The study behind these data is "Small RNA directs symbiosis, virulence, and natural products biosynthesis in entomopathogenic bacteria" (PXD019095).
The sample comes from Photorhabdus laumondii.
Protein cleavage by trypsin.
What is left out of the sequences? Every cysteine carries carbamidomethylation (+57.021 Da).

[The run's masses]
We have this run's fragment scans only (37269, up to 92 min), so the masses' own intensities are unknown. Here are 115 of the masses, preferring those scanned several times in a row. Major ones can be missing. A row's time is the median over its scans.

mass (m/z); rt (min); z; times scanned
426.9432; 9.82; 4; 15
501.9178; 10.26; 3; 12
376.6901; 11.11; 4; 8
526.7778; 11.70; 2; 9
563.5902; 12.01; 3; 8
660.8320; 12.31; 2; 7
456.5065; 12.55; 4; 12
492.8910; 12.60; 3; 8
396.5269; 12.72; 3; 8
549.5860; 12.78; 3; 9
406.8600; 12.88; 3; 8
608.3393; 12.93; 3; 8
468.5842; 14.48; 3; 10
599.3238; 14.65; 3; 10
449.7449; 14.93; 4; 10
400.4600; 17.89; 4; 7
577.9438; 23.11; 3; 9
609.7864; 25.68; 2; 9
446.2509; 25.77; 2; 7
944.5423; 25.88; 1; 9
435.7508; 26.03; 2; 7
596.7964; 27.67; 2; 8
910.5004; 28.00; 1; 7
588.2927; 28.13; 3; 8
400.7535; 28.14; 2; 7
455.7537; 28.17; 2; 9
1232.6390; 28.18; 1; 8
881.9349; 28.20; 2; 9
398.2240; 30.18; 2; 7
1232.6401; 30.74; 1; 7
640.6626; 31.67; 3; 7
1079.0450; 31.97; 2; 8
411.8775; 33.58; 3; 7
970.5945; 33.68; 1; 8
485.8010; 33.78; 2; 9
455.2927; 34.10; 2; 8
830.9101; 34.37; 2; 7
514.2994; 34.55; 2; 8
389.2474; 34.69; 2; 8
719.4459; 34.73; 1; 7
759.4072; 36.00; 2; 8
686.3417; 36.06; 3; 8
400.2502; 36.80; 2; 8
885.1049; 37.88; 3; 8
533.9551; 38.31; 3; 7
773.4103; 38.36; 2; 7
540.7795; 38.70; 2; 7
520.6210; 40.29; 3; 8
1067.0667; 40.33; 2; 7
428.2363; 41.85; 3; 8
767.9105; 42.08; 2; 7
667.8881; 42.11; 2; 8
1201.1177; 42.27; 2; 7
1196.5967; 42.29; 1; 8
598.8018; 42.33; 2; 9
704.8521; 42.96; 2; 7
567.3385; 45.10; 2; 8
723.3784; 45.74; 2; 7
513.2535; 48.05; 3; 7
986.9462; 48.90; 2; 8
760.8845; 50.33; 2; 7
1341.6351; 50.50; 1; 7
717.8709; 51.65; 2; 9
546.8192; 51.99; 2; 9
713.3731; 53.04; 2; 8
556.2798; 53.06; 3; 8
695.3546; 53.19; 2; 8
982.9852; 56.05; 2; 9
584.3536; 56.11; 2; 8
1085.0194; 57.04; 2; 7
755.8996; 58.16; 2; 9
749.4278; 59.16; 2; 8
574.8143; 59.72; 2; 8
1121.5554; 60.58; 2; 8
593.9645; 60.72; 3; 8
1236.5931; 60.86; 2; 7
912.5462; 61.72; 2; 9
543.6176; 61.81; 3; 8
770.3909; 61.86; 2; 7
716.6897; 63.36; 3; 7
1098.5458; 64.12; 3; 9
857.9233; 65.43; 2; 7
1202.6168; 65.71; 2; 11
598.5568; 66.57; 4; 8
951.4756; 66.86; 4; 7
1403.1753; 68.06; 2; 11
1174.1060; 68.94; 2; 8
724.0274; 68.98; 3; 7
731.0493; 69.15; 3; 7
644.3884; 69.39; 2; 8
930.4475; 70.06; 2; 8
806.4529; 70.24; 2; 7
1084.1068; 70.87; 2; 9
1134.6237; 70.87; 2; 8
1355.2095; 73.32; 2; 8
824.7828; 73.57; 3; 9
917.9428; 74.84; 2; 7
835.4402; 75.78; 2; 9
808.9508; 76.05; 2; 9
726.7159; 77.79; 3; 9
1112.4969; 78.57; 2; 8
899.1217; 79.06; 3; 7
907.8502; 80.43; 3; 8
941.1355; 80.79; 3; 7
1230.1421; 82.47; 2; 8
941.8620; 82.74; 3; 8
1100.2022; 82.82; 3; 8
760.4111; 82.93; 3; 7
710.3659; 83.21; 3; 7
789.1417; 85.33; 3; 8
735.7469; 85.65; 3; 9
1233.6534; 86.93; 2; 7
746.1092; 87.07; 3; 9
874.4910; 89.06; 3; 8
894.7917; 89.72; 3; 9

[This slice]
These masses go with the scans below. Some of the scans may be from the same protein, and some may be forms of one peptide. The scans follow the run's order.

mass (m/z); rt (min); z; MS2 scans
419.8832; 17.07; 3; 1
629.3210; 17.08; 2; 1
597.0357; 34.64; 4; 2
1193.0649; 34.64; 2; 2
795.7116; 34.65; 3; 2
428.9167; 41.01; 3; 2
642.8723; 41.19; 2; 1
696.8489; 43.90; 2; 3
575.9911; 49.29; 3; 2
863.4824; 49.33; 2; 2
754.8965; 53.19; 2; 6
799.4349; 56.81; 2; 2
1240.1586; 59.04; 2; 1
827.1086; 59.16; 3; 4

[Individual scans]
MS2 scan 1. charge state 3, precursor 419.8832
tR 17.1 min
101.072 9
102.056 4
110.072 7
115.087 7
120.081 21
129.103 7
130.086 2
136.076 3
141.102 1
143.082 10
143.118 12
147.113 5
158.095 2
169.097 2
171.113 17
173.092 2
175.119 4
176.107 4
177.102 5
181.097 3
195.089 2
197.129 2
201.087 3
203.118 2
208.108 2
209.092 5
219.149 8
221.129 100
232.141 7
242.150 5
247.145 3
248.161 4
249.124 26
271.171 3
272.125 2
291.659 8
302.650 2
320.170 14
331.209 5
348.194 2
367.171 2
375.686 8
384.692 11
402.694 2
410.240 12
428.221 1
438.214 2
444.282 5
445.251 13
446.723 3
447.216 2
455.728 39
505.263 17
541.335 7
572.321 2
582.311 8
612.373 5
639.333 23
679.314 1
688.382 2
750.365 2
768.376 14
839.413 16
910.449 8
Annotation: E immonium (102.056), H immonium (110.072), int. AA-CO (115.087), F immonium (120.081), int. AA (143.082), int. VA-CO (143.118), y1-NH3 (158.095), int. VA (171.113), int. AE-CO (173.092), y1 (175.119), int. GH (195.089), int. AE (201.087), int. FV-CO (219.149), a2 (221.129), y2 (232.141), int. VAA (242.150), int. FV (247.145), b2 (249.124), int. AAE (272.125), y5^2 (291.659), y6^2 (320.170), y3 (331.209), b3 (348.194), y7-H2O^2 (375.686), y7^2 (384.692), y4-NH3 (428.221), y4 (445.251), y9-H2O^2 (446.723), y9-NH3^2 (447.216), y9^2 (455.728), y10^2 (505.263), y5 (582.311), y6 (639.333), y7-H2O (750.365), y7 (768.376), y8 (839.413), y9 (910.449)
Putative IDs: {"TFVAAEGHNVGR": 0.99}

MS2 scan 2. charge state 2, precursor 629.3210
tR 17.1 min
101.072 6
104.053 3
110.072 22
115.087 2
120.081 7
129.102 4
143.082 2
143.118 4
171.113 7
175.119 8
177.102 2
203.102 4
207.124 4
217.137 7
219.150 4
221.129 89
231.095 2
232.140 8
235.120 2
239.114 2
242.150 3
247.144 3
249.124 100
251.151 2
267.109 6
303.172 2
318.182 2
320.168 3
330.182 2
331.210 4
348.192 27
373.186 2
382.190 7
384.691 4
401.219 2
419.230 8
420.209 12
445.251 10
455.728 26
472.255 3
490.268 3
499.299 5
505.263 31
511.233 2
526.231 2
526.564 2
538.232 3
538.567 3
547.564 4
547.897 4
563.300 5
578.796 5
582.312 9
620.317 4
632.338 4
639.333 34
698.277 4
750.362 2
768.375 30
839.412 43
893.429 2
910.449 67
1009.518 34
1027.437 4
Same neutral mass as scan 1, at another charge and at about the same time. Shared peaks include that scan's y6, y6^2, y7, y7^2, y8, y9, y9^2 and y10^2.
Annotation: H immonium (110.072), int. AA-CO (115.087), F immonium (120.081), int. AA (143.082), int. VA-CO (143.118), int. VA (171.113), y1 (175.119), int. FV-CO (219.150), a2 (221.129), y2 (232.140), int. VAA (242.150), int. FV (247.144), b2 (249.124), int. FVA (318.182), y6^2 (320.168), b3-H2O (330.182), y3 (331.210), b3 (348.192), y7^2 (384.691), b4-H2O (401.219), b4 (419.230), y8^2 (420.209), y4 (445.251), y9^2 (455.728), b5-H2O (472.255), b5 (490.268), y10^2 (505.263), y11^2 (578.796), y5 (582.312), precursor-H2O^2 (620.317), y6 (639.333), y7-H2O (750.362), y7 (768.375), y8 (839.412), y9-NH3 (893.429), y9 (910.449), y10 (1009.518)
Putative IDs: {"TFVAAEGHNVGR": 0.99}

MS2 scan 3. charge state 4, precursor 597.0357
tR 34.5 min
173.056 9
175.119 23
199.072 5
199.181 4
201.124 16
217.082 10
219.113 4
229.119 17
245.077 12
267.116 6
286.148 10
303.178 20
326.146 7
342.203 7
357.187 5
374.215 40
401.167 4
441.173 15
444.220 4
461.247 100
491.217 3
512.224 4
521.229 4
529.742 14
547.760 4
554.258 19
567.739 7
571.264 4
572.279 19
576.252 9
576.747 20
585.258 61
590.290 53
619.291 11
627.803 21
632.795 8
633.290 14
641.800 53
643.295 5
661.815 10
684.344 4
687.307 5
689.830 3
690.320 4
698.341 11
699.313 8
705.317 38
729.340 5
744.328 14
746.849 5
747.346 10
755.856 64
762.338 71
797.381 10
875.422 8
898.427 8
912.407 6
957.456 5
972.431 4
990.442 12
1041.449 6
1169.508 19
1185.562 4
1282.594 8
Annotation: int. GD (173.056), y1 (175.119), int. ES-H2O (199.072), int. DI-CO (201.124), int. ES (217.082), int. DI (229.119), int. DE (245.077), y2-NH3 (286.148), y2 (303.178), b3 (326.146), int. ILD (342.203), y3-NH3 (357.187), y3 (374.215), int. DLGD (401.167), b4 (441.173), y4-NH3 (444.220), y4 (461.247), b9-H2O^2 (512.224), b9^2 (521.229), b5 (554.258), y5-H2O (572.279), b10-H2O^2 (576.252), b10-NH3^2 (576.747), b10^2 (585.258), y5 (590.290), b11-H2O^2 (632.795), b11-NH3^2 (633.290), b11^2 (641.800), b12-NH3^2 (689.830), b12^2 (698.341), y6 (705.317), y7-H2O (744.328), b13-H2O^2 (746.849), b13-NH3^2 (747.346), b13^2 (755.856), y7 (762.338), b7 (797.381), y8 (875.422), b16^2 (898.427), b8 (912.407), y9-H2O (972.431), y9 (990.442), b9 (1041.449), b10 (1169.508), b11 (1282.594)
Putative IDs: {"STHDIKDDEQILDLGDESAQR": 0.99}

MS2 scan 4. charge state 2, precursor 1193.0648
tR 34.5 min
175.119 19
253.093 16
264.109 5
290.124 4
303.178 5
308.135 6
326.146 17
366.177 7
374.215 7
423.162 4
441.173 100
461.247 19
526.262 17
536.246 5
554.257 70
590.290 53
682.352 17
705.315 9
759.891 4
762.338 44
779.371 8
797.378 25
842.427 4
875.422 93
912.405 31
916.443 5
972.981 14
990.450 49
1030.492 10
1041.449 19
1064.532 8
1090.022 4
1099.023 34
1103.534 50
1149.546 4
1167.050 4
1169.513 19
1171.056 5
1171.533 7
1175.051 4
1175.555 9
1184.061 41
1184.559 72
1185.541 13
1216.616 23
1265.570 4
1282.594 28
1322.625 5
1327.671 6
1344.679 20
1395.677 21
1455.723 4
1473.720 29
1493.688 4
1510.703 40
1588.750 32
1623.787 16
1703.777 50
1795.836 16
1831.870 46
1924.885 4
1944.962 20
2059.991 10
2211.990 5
The same neutral mass as scan 3, in a different charge state and at about the same time. Recurring here: scan 3's y2, y3, y4, y5, y6, y7, y8 and y9.
Annotation: y1 (175.119), int. HD (253.093), y2 (303.178), b3-H2O (308.135), b3 (326.146), int. HDI (366.177), y3 (374.215), b4-H2O (423.162), b4 (441.173), y4 (461.247), a5 (526.262), b5-H2O (536.246), b5 (554.257), y5 (590.290), b6 (682.352), y6 (705.315), y7 (762.338), b7-H2O (779.371), b7 (797.378), y8 (875.422), b8 (912.405), y16^2 (916.443), y17^2 (972.981), y9 (990.450), y18^2 (1030.492), b9 (1041.449), y19-H2O^2 (1090.022), y19^2 (1099.023), y10 (1103.534), y20^2 (1149.546), b10 (1169.513), precursor-H2O^2 (1184.061), precursor-NH3^2 (1184.559), y11 (1216.616), b11-NH3 (1265.570), b11 (1282.594), y12 (1344.679), b12 (1395.677), y13 (1473.720), b13-NH3 (1493.688), b13 (1510.703), y14 (1588.750), b14 (1623.787), y15 (1703.777), b16 (1795.836), y16 (1831.870), b17 (1924.885), y17 (1944.962), y18 (2059.991)
Putative IDs: {"STHDIKDDEQILDLGDESAQR": 0.99}

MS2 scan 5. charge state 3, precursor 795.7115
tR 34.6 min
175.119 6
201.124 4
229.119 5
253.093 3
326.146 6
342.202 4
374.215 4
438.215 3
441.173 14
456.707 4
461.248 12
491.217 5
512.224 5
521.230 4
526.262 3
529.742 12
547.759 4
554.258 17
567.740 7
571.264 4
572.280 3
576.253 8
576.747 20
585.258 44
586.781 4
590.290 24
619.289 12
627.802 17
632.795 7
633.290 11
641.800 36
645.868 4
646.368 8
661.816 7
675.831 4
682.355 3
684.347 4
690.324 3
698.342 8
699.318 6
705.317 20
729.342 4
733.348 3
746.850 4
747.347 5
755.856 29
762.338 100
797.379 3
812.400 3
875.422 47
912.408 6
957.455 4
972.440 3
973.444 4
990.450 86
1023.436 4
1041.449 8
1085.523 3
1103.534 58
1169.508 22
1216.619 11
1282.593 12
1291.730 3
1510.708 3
Same neutral mass as scan 3, at another charge and at about the same time. Recurring here: scan 3's y1, y3, y4, y5, y6, y7, y8 and y9.
Annotation: y1 (175.119), int. DI-CO (201.124), int. DI (229.119), int. HD (253.093), b3 (326.146), int. ILD (342.202), y3 (374.215), y8^2 (438.215), b4 (441.173), b8^2 (456.707), y4 (461.248), b9-H2O^2 (512.224), b9^2 (521.230), a5 (526.262), b5 (554.258), y5-H2O (572.280), b10-H2O^2 (576.253), b10-NH3^2 (576.747), b10^2 (585.258), y5 (590.290), b11-H2O^2 (632.795), b11-NH3^2 (633.290), b11^2 (641.800), b6 (682.355), b12^2 (698.342), y6 (705.317), b13-H2O^2 (746.850), b13-NH3^2 (747.347), b13^2 (755.856), y7 (762.338), b7 (797.379), b14^2 (812.400), y8 (875.422), b8 (912.408), y9-H2O (972.440), y9 (990.450), b9-H2O (1023.436), b9 (1041.449), y10-H2O (1085.523), y10 (1103.534), b10 (1169.508), y11 (1216.619), b11 (1282.593), b13 (1510.708)
Putative IDs: {"STHDIKDDEQILDLGDESAQR": 0.99}

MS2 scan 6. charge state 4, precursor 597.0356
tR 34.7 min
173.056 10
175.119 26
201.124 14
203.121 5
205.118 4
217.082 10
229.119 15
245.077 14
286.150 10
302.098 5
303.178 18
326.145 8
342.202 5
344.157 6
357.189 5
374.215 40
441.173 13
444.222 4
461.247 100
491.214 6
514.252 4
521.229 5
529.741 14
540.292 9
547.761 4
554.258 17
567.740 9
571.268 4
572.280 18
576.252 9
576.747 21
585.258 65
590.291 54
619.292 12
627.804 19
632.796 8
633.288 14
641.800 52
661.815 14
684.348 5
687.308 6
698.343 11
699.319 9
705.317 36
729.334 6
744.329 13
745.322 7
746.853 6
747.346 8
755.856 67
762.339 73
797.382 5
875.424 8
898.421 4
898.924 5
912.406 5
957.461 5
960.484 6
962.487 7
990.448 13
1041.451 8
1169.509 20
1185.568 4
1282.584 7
The same precursor as scan 3 and at about the same time. Shared peaks include that scan's y2, y3, y4, y5, y6, y7, y8 and y9.
Annotation: int. GD (173.056), y1 (175.119), int. DI-CO (201.124), int. ES (217.082), int. DI (229.119), int. DE (245.077), y2-NH3 (286.150), int. GDE (302.098), y2 (303.178), b3 (326.145), int. ILD (342.202), y6-H2O^2 (344.157), y3-NH3 (357.189), y3 (374.215), b4 (441.173), y4-NH3 (444.222), y4 (461.247), b9^2 (521.229), b5 (554.258), y5-H2O (572.280), b10-H2O^2 (576.252), b10-NH3^2 (576.747), b10^2 (585.258), y5 (590.291), b11-H2O^2 (632.796), b11-NH3^2 (633.288), b11^2 (641.800), b12^2 (698.343), y6 (705.317), y7-H2O (744.329), y7-H2O iso1 (745.322), b13-H2O^2 (746.853), b13-NH3^2 (747.346), b13^2 (755.856), y7 (762.339), b7 (797.382), y8 (875.424), b16^2 (898.421), b16^2 iso1 (898.924), b8 (912.406), y9 (990.448), b9 (1041.451), b10 (1169.509), b11 (1282.584)
Putative IDs: {"STHDIKDDEQILDLGDESAQR": 0.99}

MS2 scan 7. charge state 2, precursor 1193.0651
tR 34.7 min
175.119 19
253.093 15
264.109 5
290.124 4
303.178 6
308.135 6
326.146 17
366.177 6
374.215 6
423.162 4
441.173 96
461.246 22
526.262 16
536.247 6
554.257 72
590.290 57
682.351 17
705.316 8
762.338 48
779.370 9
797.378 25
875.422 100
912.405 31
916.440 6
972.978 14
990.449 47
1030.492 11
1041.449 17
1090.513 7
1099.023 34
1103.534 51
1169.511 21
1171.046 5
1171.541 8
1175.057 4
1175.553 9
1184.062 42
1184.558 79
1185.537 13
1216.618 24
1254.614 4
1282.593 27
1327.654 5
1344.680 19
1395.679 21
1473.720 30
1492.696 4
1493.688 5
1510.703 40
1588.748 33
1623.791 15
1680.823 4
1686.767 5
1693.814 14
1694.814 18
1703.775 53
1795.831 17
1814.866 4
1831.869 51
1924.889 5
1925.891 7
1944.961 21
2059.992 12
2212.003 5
Same precursor as scan 4 and at about the same time. The peaks in common include scan 4's y15, y16, y16^2, y17, y17^2, y18, y18^2 and y19^2.
Annotation: y1 (175.119), int. HD (253.093), y2 (303.178), b3-H2O (308.135), b3 (326.146), int. HDI (366.177), y3 (374.215), b4-H2O (423.162), b4 (441.173), y4 (461.246), a5 (526.262), b5-H2O (536.247), b5 (554.257), y5 (590.290), b6 (682.351), y6 (705.316), y7 (762.338), b7-H2O (779.370), b7 (797.378), y8 (875.422), b8 (912.405), y16^2 (916.440), y17^2 (972.978), y9 (990.449), y18^2 (1030.492), b9 (1041.449), y19-NH3^2 (1090.513), y19^2 (1099.023), y10 (1103.534), b10 (1169.511), precursor-H2O^2 (1184.062), precursor-NH3^2 (1184.558), y11 (1216.618), a11 (1254.614), b11 (1282.593), y12-NH3 (1327.654), y12 (1344.680), b12 (1395.679), y13 (1473.720), b13-H2O (1492.696), b13-NH3 (1493.688), b13 (1510.703), y14 (1588.748), b14 (1623.791), b15 (1680.823), y15 (1703.775), b16 (1795.831), y16 (1831.869), b17 (1924.889), b17 iso1 (1925.891), y17 (1944.961), y18 (2059.992)
Putative IDs: {"STHDIKDDEQILDLGDESAQR": 0.99}

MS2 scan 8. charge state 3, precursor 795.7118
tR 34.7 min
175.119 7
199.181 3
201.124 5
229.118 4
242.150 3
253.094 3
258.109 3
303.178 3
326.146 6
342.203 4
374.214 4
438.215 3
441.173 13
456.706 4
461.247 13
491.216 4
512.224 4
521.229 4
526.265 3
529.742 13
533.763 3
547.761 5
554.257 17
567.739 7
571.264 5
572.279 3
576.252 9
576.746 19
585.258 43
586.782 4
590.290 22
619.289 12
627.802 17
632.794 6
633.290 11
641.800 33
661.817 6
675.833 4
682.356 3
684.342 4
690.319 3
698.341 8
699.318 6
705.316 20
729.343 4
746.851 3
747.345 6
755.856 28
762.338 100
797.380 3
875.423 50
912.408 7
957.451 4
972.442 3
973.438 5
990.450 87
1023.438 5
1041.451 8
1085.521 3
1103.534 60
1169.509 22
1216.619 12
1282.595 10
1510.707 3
Same neutral mass as scan 3, at another charge and at about the same time. Shared peaks include that scan's y2, y3, y4, y5, y6, y7, y8 and y9.
Annotation: y1 (175.119), int. DI-CO (201.124), int. DI (229.118), int. QI (242.150), int. HD (253.094), int. EQ (258.109), y2 (303.178), b3 (326.146), int. ILD (342.203), y3 (374.214), y8^2 (438.215), b4 (441.173), b8^2 (456.706), y4 (461.247), b9-H2O^2 (512.224), b9^2 (521.229), a5 (526.265), b5 (554.257), y5-H2O (572.279), b10-H2O^2 (576.252), b10-NH3^2 (576.746), b10^2 (585.258), y5 (590.290), b11-H2O^2 (632.794), b11-NH3^2 (633.290), b11^2 (641.800), b6 (682.356), b12^2 (698.341), y6 (705.316), b13-H2O^2 (746.851), b13-NH3^2 (747.345), b13^2 (755.856), y7 (762.338), b7 (797.380), y8 (875.423), b8 (912.408), y9-H2O (972.442), y9 (990.450), b9-H2O (1023.438), b9 (1041.451), y10-H2O (1085.521), y10 (1103.534), b10 (1169.509), y11 (1216.619), b11 (1282.595), b13 (1510.707)
Putative IDs: {"STHDIKDDEQILDLGDESAQR": 0.99}

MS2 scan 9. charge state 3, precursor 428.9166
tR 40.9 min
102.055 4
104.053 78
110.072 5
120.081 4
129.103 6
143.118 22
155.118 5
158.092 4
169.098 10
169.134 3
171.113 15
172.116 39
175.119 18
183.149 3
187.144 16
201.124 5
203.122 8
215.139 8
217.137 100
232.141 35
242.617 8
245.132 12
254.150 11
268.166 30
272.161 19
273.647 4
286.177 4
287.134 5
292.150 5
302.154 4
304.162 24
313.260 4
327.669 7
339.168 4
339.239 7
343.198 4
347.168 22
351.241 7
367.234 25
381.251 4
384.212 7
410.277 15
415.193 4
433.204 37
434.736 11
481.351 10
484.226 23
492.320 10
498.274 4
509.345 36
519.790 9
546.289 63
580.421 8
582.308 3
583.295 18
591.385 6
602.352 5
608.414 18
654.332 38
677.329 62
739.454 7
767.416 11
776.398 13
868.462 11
Annotation: E immonium (102.055), M immonium (104.053), int. AV-CO (143.118), y1-NH3 (158.092), int. PA (169.098), int. AV (171.113), y1 (175.119), int. ML-CO (217.137), int. ML (245.132), int. PAV (268.166), y4^2 (273.647), y2-NH3 (287.134), y2 (304.162), y5^2 (339.168), b3 (339.239), int. PAVV (367.234), int. LPAV (381.251), b4 (410.277), y3-H2O (415.193), y3 (433.204), a5 (481.351), b5-NH3 (492.320), int. PAVVM (498.274), b5 (509.345), y4 (546.289), a6 (580.421), b6-NH3 (591.385), b6 (608.414), y5 (677.329), b7 (739.454), y6 (776.398)
Putative IDs: {"KLPAVVMLEER": 0.99}

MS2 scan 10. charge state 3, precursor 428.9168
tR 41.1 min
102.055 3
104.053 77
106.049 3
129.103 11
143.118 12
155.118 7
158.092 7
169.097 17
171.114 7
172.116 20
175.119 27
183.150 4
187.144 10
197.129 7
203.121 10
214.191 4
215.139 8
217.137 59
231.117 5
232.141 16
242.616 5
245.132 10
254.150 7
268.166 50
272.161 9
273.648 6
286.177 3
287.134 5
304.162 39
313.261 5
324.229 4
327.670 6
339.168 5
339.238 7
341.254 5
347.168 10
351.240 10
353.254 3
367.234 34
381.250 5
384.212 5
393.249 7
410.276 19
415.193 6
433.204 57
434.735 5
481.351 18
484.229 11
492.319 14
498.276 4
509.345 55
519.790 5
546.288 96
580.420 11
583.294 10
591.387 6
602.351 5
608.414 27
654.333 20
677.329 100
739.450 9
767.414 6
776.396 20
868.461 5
The same precursor as scan 9 and at about the same time. Shared peaks include that scan's y1, y2, y3, y4, y4^2, y5, y5^2 and y6.
Annotation: E immonium (102.055), M immonium (104.053), int. AV-CO (143.118), y1-NH3 (158.092), int. PA (169.097), int. AV (171.114), y1 (175.119), b4-NH3^2 (197.129), int. VM-CO (203.121), a2 (214.191), int. ML-CO (217.137), int. VM (231.117), int. ML (245.132), int. PAV (268.166), y4^2 (273.648), y2-NH3 (287.134), y2 (304.162), y5^2 (339.168), b3 (339.238), int. PAVV (367.234), int. LPAV (381.250), b4-NH3 (393.249), b4 (410.276), y3-H2O (415.193), y3 (433.204), a5 (481.351), b5-NH3 (492.319), int. PAVVM (498.276), b5 (509.345), y4 (546.288), a6 (580.420), b6-NH3 (591.387), b6 (608.414), y5 (677.329), b7 (739.450), y6 (776.396)
Putative IDs: {"KLPAVVMLEER": 0.99}

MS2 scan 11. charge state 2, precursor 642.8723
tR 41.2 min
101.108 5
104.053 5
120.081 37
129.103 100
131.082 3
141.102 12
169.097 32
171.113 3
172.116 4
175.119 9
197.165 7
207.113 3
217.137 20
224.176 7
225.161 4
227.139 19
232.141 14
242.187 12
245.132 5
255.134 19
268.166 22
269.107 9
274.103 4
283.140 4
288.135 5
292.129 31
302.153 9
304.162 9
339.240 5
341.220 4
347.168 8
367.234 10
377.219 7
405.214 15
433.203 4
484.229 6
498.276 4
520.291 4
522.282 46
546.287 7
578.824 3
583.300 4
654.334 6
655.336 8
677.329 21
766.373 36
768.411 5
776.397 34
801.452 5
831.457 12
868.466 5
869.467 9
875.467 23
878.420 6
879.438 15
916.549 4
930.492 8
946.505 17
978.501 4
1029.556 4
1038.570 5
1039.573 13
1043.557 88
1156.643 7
The same neutral mass as scan 10, at another charge and at about the same time. Recurring here: that scan's b3, y1, y2, y3, y4, y5 and y6.
Annotation: a1 (101.108), M immonium (104.053), y1 (175.119), b2-H2O (224.176), b2-NH3 (225.161), b2 (242.187), int. PAV (268.166), y2 (304.162), b3 (339.240), int. PAVV (367.234), y3 (433.203), int. PAVVM (498.276), y9^2 (522.282), y4 (546.287), y10^2 (578.824), y5 (677.329), y6 (776.397), y7 (875.467), y8 (946.505), y9 (1043.557), y10 (1156.643)
Putative IDs: {"KLPAVVMLEER": 0.99}

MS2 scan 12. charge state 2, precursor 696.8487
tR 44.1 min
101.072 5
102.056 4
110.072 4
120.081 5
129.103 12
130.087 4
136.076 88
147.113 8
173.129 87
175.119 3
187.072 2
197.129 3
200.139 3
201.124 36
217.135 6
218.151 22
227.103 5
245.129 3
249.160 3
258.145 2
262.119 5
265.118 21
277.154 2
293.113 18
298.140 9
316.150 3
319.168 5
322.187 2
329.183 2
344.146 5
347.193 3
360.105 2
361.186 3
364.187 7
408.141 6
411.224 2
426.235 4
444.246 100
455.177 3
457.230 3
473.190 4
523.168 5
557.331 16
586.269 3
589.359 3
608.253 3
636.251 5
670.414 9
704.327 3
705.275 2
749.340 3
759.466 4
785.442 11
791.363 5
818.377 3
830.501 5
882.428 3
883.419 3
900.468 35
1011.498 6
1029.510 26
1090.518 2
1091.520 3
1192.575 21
Annotation: E immonium (102.056), y1-H2O (129.103), y1-NH3 (130.087), Y immonium (136.076), y1 (147.113), a2 (173.129), y2-H2O (200.139), b2 (201.124), y2 (218.151), int. PE (227.103), int. LY-CO (249.160), int. YE-CO (265.118), int. LY (277.154), int. YE (293.113), int. PEA (298.140), y3-H2O (329.183), int. DDL (344.146), y3 (347.193), int. EDD (360.105), b3 (364.187), int. YED (408.141), int. LPEA (411.224), y4-H2O (426.235), y4 (444.246), int. DDLL (457.230), int. EDDL (473.190), int. YEDD (523.168), y5 (557.331), b5 (608.253), y6 (670.414), b6-H2O (705.275), y7 (785.442), y8 (900.468), y9-H2O (1011.498), y9 (1029.510), y10 (1192.575)
Putative IDs: {"SLYEDDLLPEAK": 0.99}

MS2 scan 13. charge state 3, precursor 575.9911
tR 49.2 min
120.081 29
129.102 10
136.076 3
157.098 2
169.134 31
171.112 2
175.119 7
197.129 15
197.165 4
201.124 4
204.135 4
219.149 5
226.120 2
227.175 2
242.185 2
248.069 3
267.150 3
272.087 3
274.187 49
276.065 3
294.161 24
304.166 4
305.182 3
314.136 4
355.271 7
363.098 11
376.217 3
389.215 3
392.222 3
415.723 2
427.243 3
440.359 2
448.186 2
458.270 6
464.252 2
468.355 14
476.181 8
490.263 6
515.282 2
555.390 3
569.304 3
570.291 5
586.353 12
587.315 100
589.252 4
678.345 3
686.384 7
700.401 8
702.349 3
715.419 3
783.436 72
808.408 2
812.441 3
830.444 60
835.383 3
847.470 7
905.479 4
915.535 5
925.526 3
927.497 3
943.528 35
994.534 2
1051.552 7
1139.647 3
Annotation: b3-H2O^2 (169.134), y1 (175.119), int. PV (197.129), int. IS (201.124), int. LL (227.175), b2 (242.185), int. SC (248.069), y2 (274.187), int. CD (276.065), y5^2 (294.161), int. PTD (314.136), b3 (355.271), int. SCD (363.098), y3 (389.215), y7^2 (392.222), b7^2 (415.723), a4 (440.359), b4 (468.355), int. ISCD (476.181), y4 (490.263), b5 (555.390), y5-H2O (569.304), y5-NH3 (570.291), y5 (587.315), y6 (686.384), b6 (715.419), y7 (783.436), b7-H2O (812.441), b7 (830.444), a8 (915.535), b8-H2O (925.526), b8 (943.528), b10 (1139.647)
Putative IDs: {"KLLISCDIPVPTDVR": 0.99}
Apparently also in the isolation window: VGFFNPIATGK, charge 2, m/z 575.82; its peaks: b2 (157.098), y2 (204.135), b3 (304.166), y3 (305.182), y4 (376.217), y6 (586.353), y7 (700.401), y8 (847.470), y9 (994.534), y10 (1051.552)

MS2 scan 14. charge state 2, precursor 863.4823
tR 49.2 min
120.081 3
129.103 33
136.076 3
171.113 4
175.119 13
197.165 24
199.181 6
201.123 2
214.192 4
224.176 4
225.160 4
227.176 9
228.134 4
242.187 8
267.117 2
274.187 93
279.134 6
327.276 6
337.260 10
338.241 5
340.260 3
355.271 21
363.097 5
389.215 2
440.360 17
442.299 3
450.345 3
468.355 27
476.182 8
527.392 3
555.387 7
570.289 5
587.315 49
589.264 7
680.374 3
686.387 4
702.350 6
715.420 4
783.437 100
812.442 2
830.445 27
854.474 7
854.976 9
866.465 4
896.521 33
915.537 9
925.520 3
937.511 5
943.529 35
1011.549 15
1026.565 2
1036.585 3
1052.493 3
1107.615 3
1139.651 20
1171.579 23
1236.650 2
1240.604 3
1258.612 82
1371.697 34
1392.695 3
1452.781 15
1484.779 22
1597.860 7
Same neutral mass as scan 13, in a different charge state and at about the same time. The peaks in common include scan 13's b8, b10, y1, y2, y3, y5, y6 and y7.
Annotation: y1 (175.119), int. LL-CO (199.181), int. IS (201.123), a2 (214.192), b2-H2O (224.176), b2-NH3 (225.160), int. LL (227.176), b2 (242.187), y2 (274.187), a3 (327.276), b3-H2O (337.260), b3-NH3 (338.241), int. LLI (340.260), b3 (355.271), int. SCD (363.097), y3 (389.215), a4 (440.360), b4-H2O (450.345), b4 (468.355), int. ISCD (476.182), a5 (527.392), b5 (555.387), y5-NH3 (570.289), y5 (587.315), y6 (686.387), b6 (715.420), y7 (783.437), b7-H2O (812.442), b7 (830.445), precursor-H2O^2 (854.474), precursor-NH3^2 (854.976), y8 (896.521), a8 (915.537), b8-H2O (925.520), b8 (943.529), y9 (1011.549), b10 (1139.651), y10 (1171.579), y11-H2O (1240.604), y11 (1258.612), y12 (1371.697), b13 (1452.781), y13 (1484.779), y14 (1597.860)
Putative IDs: {"KLLISCDIPVPTDVR": 0.99}

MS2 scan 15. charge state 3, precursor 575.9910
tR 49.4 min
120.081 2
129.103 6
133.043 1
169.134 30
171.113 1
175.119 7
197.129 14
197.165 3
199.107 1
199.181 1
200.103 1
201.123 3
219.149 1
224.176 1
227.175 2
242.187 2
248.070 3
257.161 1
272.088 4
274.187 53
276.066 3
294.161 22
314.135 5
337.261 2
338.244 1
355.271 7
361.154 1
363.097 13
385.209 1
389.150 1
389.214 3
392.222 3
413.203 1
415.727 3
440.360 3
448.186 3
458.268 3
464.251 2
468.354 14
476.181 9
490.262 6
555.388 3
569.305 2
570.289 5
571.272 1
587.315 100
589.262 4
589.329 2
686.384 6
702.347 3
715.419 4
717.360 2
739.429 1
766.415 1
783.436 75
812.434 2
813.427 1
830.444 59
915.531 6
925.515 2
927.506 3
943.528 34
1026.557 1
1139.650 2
The same precursor as scan 13 and at about the same time. Shared peaks include scan 13's y2, y3, y4, y5, y5^2, y6, y7 and y7^2.
Annotation: C(cam) immonium (133.043), b3-H2O^2 (169.134), int. PT-CO (171.113), y1 (175.119), int. PV (197.129), int. PT (199.107), int. LL-CO (199.181), int. IS (201.123), b2-H2O (224.176), int. LL (227.175), b2 (242.187), int. SC (248.070), y2-NH3 (257.161), y2 (274.187), int. CD (276.066), y5^2 (294.161), int. PTD (314.135), b3-H2O (337.261), b3-NH3 (338.244), b3 (355.271), int. ISC (361.154), int. SCD (363.097), int. CDI (389.150), y3 (389.214), y7^2 (392.222), int. VPTD (413.203), b7^2 (415.727), a4 (440.360), b4 (468.354), int. ISCD (476.181), y4 (490.262), b5 (555.388), y5-H2O (569.305), y5-NH3 (570.289), y5 (587.315), y6 (686.384), b6 (715.419), y7-NH3 (766.415), y7 (783.436), b7-H2O (812.434), b7-H2O iso1 (813.427), b7 (830.444), a8 (915.531), b8-H2O (925.515), b8 (943.528), b10 (1139.650)
Putative IDs: {"KLLISCDIPVPTDVR": 0.99}

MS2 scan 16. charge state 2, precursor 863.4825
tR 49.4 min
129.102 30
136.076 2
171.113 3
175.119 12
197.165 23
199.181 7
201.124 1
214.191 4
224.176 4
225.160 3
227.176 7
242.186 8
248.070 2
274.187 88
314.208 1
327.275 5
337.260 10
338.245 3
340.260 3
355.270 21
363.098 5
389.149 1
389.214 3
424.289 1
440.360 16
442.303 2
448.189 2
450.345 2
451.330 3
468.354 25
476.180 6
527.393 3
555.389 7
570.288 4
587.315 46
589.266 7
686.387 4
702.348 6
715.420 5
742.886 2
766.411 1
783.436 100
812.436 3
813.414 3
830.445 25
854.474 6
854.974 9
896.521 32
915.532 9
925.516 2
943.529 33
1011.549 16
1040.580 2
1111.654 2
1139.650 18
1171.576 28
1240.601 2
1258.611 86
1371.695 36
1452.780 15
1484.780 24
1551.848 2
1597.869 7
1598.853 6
The same precursor as scan 14 and at about the same time. Recurring here: that scan's y7, y8, y9, y10, y11, y12, y13 and y14.
Annotation: y1 (175.119), int. LL-CO (199.181), int. IS (201.124), a2 (214.191), b2-H2O (224.176), b2-NH3 (225.160), int. LL (227.176), b2 (242.186), int. SC (248.070), y2 (274.187), int. LIS (314.208), a3 (327.275), b3-H2O (337.260), b3-NH3 (338.245), int. LLI (340.260), b3 (355.270), int. SCD (363.098), int. CDI (389.149), y3 (389.214), a4 (440.360), b4-H2O (450.345), b4-NH3 (451.330), b4 (468.354), int. ISCD (476.180), a5 (527.393), b5 (555.389), y5-NH3 (570.288), y5 (587.315), y6 (686.387), b6 (715.420), y13^2 (742.886), y7-NH3 (766.411), y7 (783.436), b7-H2O (812.436), b7-NH3 (813.414), b7 (830.445), precursor-H2O^2 (854.474), precursor-NH3^2 (854.974), y8 (896.521), a8 (915.532), b8-H2O (925.516), b8 (943.529), y9 (1011.549), b9 (1040.580), a10 (1111.654), b10 (1139.650), y10 (1171.576), y11-H2O (1240.601), y11 (1258.611), y12 (1371.695), b13 (1452.780), y13 (1484.780), b14 (1551.848), y14 (1597.869), y14 iso1 (1598.853)
Putative IDs: {"KLLISCDIPVPTDVR": 0.99}

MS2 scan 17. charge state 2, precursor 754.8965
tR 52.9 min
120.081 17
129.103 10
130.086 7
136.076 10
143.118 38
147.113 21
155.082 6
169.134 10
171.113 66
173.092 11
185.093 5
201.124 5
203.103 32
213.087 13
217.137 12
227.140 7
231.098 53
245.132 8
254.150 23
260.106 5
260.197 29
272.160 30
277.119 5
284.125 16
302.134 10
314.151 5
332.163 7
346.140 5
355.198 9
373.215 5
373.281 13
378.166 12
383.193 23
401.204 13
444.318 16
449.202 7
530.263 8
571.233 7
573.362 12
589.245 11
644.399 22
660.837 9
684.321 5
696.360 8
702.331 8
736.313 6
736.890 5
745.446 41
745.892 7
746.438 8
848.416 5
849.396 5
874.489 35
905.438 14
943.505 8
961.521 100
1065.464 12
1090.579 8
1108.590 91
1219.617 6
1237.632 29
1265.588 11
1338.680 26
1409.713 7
Annotation: F immonium (120.081), y1-H2O (129.103), y1-NH3 (130.086), a2 (143.118), y1 (147.113), int. AT-H2O (155.082), b2 (171.113), int. AT (173.092), int. TE-CO (203.103), int. TE-H2O (213.087), int. TE (231.098), b3-H2O (254.150), y2 (260.197), b3 (272.160), int. EF (277.119), int. ATE-H2O (284.125), int. ATE (302.134), a4 (373.215), y3 (373.281), int. TEF (378.166), b4-H2O (383.193), b4 (401.204), y4 (444.318), int. ATEF (449.202), b5-H2O (530.263), y5 (573.362), y6 (644.399), y12-H2O^2 (660.837), y13-H2O^2 (696.360), y7 (745.446), precursor-H2O^2 (745.892), y7 iso1 (746.438), y8 (874.489), y9-H2O (943.505), y9 (961.521), y10-H2O (1090.579), y10 (1108.590), y11-H2O (1219.617), y11 (1237.632), y12 (1338.680), y13 (1409.713)
Putative IDs: {"VATEFSETAEAILK": 0.99}

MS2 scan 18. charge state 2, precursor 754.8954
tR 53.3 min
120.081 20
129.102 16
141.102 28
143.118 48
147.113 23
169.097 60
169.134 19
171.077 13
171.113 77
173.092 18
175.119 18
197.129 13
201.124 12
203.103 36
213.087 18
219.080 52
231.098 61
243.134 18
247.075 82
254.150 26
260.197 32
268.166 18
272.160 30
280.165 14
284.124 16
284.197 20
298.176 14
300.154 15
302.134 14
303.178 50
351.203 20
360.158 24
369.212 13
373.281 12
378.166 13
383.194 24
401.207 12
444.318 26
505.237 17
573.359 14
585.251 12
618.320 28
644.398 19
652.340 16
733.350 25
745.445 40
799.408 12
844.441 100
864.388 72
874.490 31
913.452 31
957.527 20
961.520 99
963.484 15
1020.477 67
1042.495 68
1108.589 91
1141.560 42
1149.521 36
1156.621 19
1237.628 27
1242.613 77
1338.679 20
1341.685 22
Same precursor as scan 17 and at about the same time. Shared peaks include scan 17's y5, y6, y7, y8, y9, y10, y11 and y12.
Annotation: F immonium (120.081), y1-H2O (129.102), a2 (143.118), y1 (147.113), b2 (171.113), b3-H2O (254.150), y2 (260.197), b3 (272.160), int. ATE-H2O (284.124), int. ATE (302.134), y3 (373.281), int. TEF (378.166), b4-H2O (383.194), b4 (401.207), y4 (444.318), y5 (573.359), y6 (644.398), y7 (745.445), y8 (874.490), y9 (961.520), y10 (1108.589), y11 (1237.628), y12 (1338.679)
Putative IDs: {"VATEFSETAEAILK": 0.99}
Apparently also in the isolation window: DMLEGVMDISDQR, charge 2, m/z 754.84; its peaks: y1 (175.119), b2 (247.075), y2 (303.178), b3 (360.158), y4 (505.237), y5 (618.320), y6 (733.350), y7 (864.388), y9 (1020.477), y10 (1149.521)

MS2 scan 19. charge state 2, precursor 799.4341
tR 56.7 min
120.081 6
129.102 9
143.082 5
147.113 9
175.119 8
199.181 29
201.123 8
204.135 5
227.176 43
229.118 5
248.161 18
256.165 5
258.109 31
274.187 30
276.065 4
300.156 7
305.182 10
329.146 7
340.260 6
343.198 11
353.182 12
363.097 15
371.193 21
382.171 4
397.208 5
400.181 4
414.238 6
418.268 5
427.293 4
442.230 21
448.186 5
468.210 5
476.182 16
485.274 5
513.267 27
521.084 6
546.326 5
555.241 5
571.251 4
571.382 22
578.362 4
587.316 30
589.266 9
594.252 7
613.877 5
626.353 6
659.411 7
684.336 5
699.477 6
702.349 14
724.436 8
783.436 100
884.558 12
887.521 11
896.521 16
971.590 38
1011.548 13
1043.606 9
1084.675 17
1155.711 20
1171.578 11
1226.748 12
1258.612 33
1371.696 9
Relative to scan 14, this peptide measures about 128.10 Da lighter. The peaks in common include scan 14's y1, y2, y7, y8, y10, y11 and y12. Shifted by that mass: that scan's b3 to 227.176 (b2 here), b4 to 340.260 (b3 here), b5 to 427.293 (b4 here), b7 to 702.349 (b6 here), b10 to 1011.548 (b9 here).
Annotation: y1 (175.119), a2 (199.181), int. IS (201.123), b2 (227.176), int. DI (229.118), y2 (274.187), int. CD (276.065), b3 (340.260), int. SCD (363.097), b4 (427.293), int. ISCD (476.182), b6-H2O (684.336), b6 (702.349), y7 (783.436), y8 (896.521), b9 (1011.548), y10 (1171.578), y11 (1258.612), y12 (1371.696)
Putative IDs: {"LLISCDIPVPTDVR": 0.99}

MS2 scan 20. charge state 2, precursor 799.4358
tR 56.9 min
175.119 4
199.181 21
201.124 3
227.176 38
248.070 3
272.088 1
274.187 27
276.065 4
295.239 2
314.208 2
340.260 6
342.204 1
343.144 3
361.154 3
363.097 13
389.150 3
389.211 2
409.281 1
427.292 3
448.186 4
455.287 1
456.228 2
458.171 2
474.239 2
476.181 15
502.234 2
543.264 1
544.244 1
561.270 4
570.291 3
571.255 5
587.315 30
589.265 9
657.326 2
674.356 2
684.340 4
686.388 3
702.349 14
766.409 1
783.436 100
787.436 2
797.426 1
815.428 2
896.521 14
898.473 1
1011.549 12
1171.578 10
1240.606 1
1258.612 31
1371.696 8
Same precursor as scan 19 and at about the same time. The peaks in common include that scan's b9, y1, y2, y7, y8, y10, y11 and y12.
Annotation: y1 (175.119), a2 (199.181), int. IS (201.124), b2 (227.176), int. SC (248.070), y2 (274.187), int. CD (276.065), int. LIS (314.208), b3 (340.260), int. ISC-H2O (343.144), int. ISC (361.154), int. SCD (363.097), int. CDI (389.150), y3 (389.211), b4-H2O (409.281), b4 (427.292), int. LISC (474.239), int. ISCD (476.181), y5-NH3 (570.291), a6 (674.356), b6-H2O (684.340), y6 (686.388), b6 (702.349), y7-NH3 (766.409), y7 (783.436), a7 (787.436), b7-H2O (797.426), b7 (815.428), y8 (896.521), b9 (1011.549), y10 (1171.578), y11-H2O (1240.606), y11 (1258.612), y12 (1371.696)
Putative IDs: {"LLISCDIPVPTDVR": 0.99}

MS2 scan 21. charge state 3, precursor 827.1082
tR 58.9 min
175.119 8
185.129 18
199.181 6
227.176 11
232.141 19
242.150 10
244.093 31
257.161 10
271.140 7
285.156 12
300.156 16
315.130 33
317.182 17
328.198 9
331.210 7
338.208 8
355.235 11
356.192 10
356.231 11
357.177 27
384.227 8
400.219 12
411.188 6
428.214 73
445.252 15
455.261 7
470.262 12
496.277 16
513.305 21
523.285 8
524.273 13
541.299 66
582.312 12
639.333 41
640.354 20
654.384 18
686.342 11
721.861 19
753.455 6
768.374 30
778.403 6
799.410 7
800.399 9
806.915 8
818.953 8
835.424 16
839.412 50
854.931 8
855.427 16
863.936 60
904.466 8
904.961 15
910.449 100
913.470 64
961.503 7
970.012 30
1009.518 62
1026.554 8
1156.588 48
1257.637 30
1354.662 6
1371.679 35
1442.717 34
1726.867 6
Compared with scan 1, this peptide measures about 1221.67 Da heavier. The peaks in common include that scan's y2, y3, y4, y5, y6, y7, y8 and y9.
Annotation: y1 (175.119), b2 (185.129), int. LI-CO (199.181), int. LI (227.176), y2 (232.141), int. QL (242.150), int. DQ (244.093), int. NVG (271.140), int. GGGI (285.156), b3 (300.156), int. ADQ (315.130), y3 (331.210), int. QLI (355.235), int. GIAN (356.192), int. DQL (357.177), a4 (400.219), b4-NH3 (411.188), b4 (428.214), y4 (445.252), int. DQLI (470.262), a5 (513.305), b5-H2O (523.285), b5-NH3 (524.273), b5 (541.299), y5 (582.312), y6 (639.333), b6 (654.384), y13^2 (686.342), y14^2 (721.861), b7 (753.455), y7 (768.374), y15^2 (778.403), y16^2 (806.915), y17^2 (835.424), y8 (839.412), y18-H2O^2 (854.931), y18-NH3^2 (855.427), y18^2 (863.936), y19-H2O^2 (904.466), y19-NH3^2 (904.961), y9 (910.449), y19^2 (913.470), y20-NH3^2 (961.503), y20^2 (970.012), y10 (1009.518), y21^2 (1026.554), y11 (1156.588), y12 (1257.637), y13-NH3 (1354.662), y13 (1371.679), y14 (1442.717), y18 (1726.867)
Putative IDs: {"IADQLIVGGGIANTFVAAEGHNVGR": 0.99}

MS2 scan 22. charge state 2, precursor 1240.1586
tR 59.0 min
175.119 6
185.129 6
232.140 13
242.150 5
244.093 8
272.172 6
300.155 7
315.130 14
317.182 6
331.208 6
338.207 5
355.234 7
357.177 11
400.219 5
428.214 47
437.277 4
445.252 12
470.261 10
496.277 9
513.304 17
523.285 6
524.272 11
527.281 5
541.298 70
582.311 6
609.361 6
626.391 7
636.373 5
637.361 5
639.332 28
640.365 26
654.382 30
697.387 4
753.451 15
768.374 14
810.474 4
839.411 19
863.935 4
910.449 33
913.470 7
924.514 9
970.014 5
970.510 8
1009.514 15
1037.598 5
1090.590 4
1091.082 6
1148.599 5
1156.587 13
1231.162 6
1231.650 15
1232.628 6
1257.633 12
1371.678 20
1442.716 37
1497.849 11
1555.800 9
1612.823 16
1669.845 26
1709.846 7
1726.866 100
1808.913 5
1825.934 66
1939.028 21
The same neutral mass as scan 21, at another charge and at about the same time. Recurring here: that scan's y11, y12, y13, y14, y18, y18^2, y19^2 and y20^2.
Annotation: y1 (175.119), b2 (185.129), y2 (232.140), int. QL (242.150), int. DQ (244.093), b3 (300.155), int. ADQ (315.130), y3 (331.208), int. QLI (355.234), int. DQL (357.177), a4 (400.219), b4 (428.214), y4 (445.252), int. DQLI (470.261), a5 (513.304), b5-H2O (523.285), b5-NH3 (524.272), b5 (541.298), y5 (582.311), a6 (626.391), b6-H2O (636.373), b6-NH3 (637.361), y6 (639.332), b6 (654.382), b7 (753.451), y7 (768.374), b8 (810.474), y8 (839.411), y18^2 (863.935), y9 (910.449), y19^2 (913.470), b10 (924.514), y20^2 (970.014), y20^2 iso1 (970.510), y10 (1009.514), b11 (1037.598), y22^2 (1090.590), y22^2 iso1 (1091.082), y11 (1156.587), precursor-H2O^2 (1231.162), precursor-NH3^2 (1231.650), y12 (1257.633), y13 (1371.678), y14 (1442.716), y15 (1555.800), y16 (1612.823), y17 (1669.845), y18-NH3 (1709.846), y18 (1726.866), y19-NH3 (1808.913), y19 (1825.934), y20 (1939.028)
Putative IDs: {"IADQLIVGGGIANTFVAAEGHNVGR": 0.99}

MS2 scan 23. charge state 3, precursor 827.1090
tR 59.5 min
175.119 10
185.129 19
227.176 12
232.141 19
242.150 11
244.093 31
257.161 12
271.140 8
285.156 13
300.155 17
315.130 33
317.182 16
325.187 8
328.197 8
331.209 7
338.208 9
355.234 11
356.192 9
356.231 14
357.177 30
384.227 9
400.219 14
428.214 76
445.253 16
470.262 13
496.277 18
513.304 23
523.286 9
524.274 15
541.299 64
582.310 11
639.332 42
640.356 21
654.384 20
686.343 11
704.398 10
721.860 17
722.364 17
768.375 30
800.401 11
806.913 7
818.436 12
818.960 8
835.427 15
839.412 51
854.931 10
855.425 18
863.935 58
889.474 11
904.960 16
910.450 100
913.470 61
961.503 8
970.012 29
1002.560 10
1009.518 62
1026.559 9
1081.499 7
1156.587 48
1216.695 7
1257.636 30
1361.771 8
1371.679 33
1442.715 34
Same precursor as scan 21. Recurring here: that scan's y14, y14^2, y16^2, y17^2, y18^2, y19^2, y20^2 and y21^2.
Annotation: y1 (175.119), b2 (185.129), int. LI (227.176), y2 (232.141), int. QL (242.150), int. DQ (244.093), int. NVG (271.140), int. GGGI (285.156), b3 (300.155), int. ADQ (315.130), y3 (331.209), int. QLI (355.234), int. GIAN (356.192), int. DQL (357.177), a4 (400.219), b4 (428.214), y4 (445.253), int. DQLI (470.262), a5 (513.304), b5-H2O (523.286), b5-NH3 (524.274), b5 (541.299), y5 (582.310), y6 (639.332), b6 (654.384), y13^2 (686.343), y14^2 (721.860), y14^2 iso1 (722.364), y7 (768.375), y16^2 (806.913), y17^2 (835.427), y8 (839.412), y18-H2O^2 (854.931), y18-NH3^2 (855.425), y18^2 (863.935), y19-NH3^2 (904.960), y9 (910.450), y19^2 (913.470), y20-NH3^2 (961.503), y20^2 (970.012), y10 (1009.518), y21^2 (1026.559), y11 (1156.587), y12 (1257.636), y13 (1371.679), y14 (1442.715)
Putative IDs: {"IADQLIVGGGIANTFVAAEGHNVGR": 0.99}

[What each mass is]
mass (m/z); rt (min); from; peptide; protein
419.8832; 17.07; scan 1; TFVAAEGHNVGR; pgk
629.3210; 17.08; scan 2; TFVAAEGHNVGR; pgk
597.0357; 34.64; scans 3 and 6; STHDIKDDEQILDLGDESAQR; pgk
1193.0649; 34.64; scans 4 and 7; STHDIKDDEQILDLGDESAQR; pgk
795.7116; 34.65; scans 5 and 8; STHDIKDDEQILDLGDESAQR; pgk
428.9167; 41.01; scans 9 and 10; KLPAVVMLEER; pgk
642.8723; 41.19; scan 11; KLPAVVMLEER; pgk
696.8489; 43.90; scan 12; SLYEDDLLPEAK; pgk
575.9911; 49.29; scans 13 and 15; KLLISCDIPVPTDVR; pgk
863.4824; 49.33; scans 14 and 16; KLLISCDIPVPTDVR; pgk
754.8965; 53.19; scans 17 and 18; VATEFSETAEAILK; pgk
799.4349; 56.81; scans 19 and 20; LLISCDIPVPTDVR; pgk
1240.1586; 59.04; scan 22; IADQLIVGGGIANTFVAAEGHNVGR; pgk
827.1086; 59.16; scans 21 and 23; IADQLIVGGGIANTFVAAEGHNVGR; pgk

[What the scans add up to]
- Scans 1, 2, 3, 4, 5, 6, 7, 8, 9, 10, 11, 12, 13, 14, 15, 16, 17, 18, 19, 20, 21, 22 and 23: 8 peptides of Phosphoglycerate kinase (pgk, Q7N7Z5). These scans cover residues 207-293 and 374-384 of its 387 residues.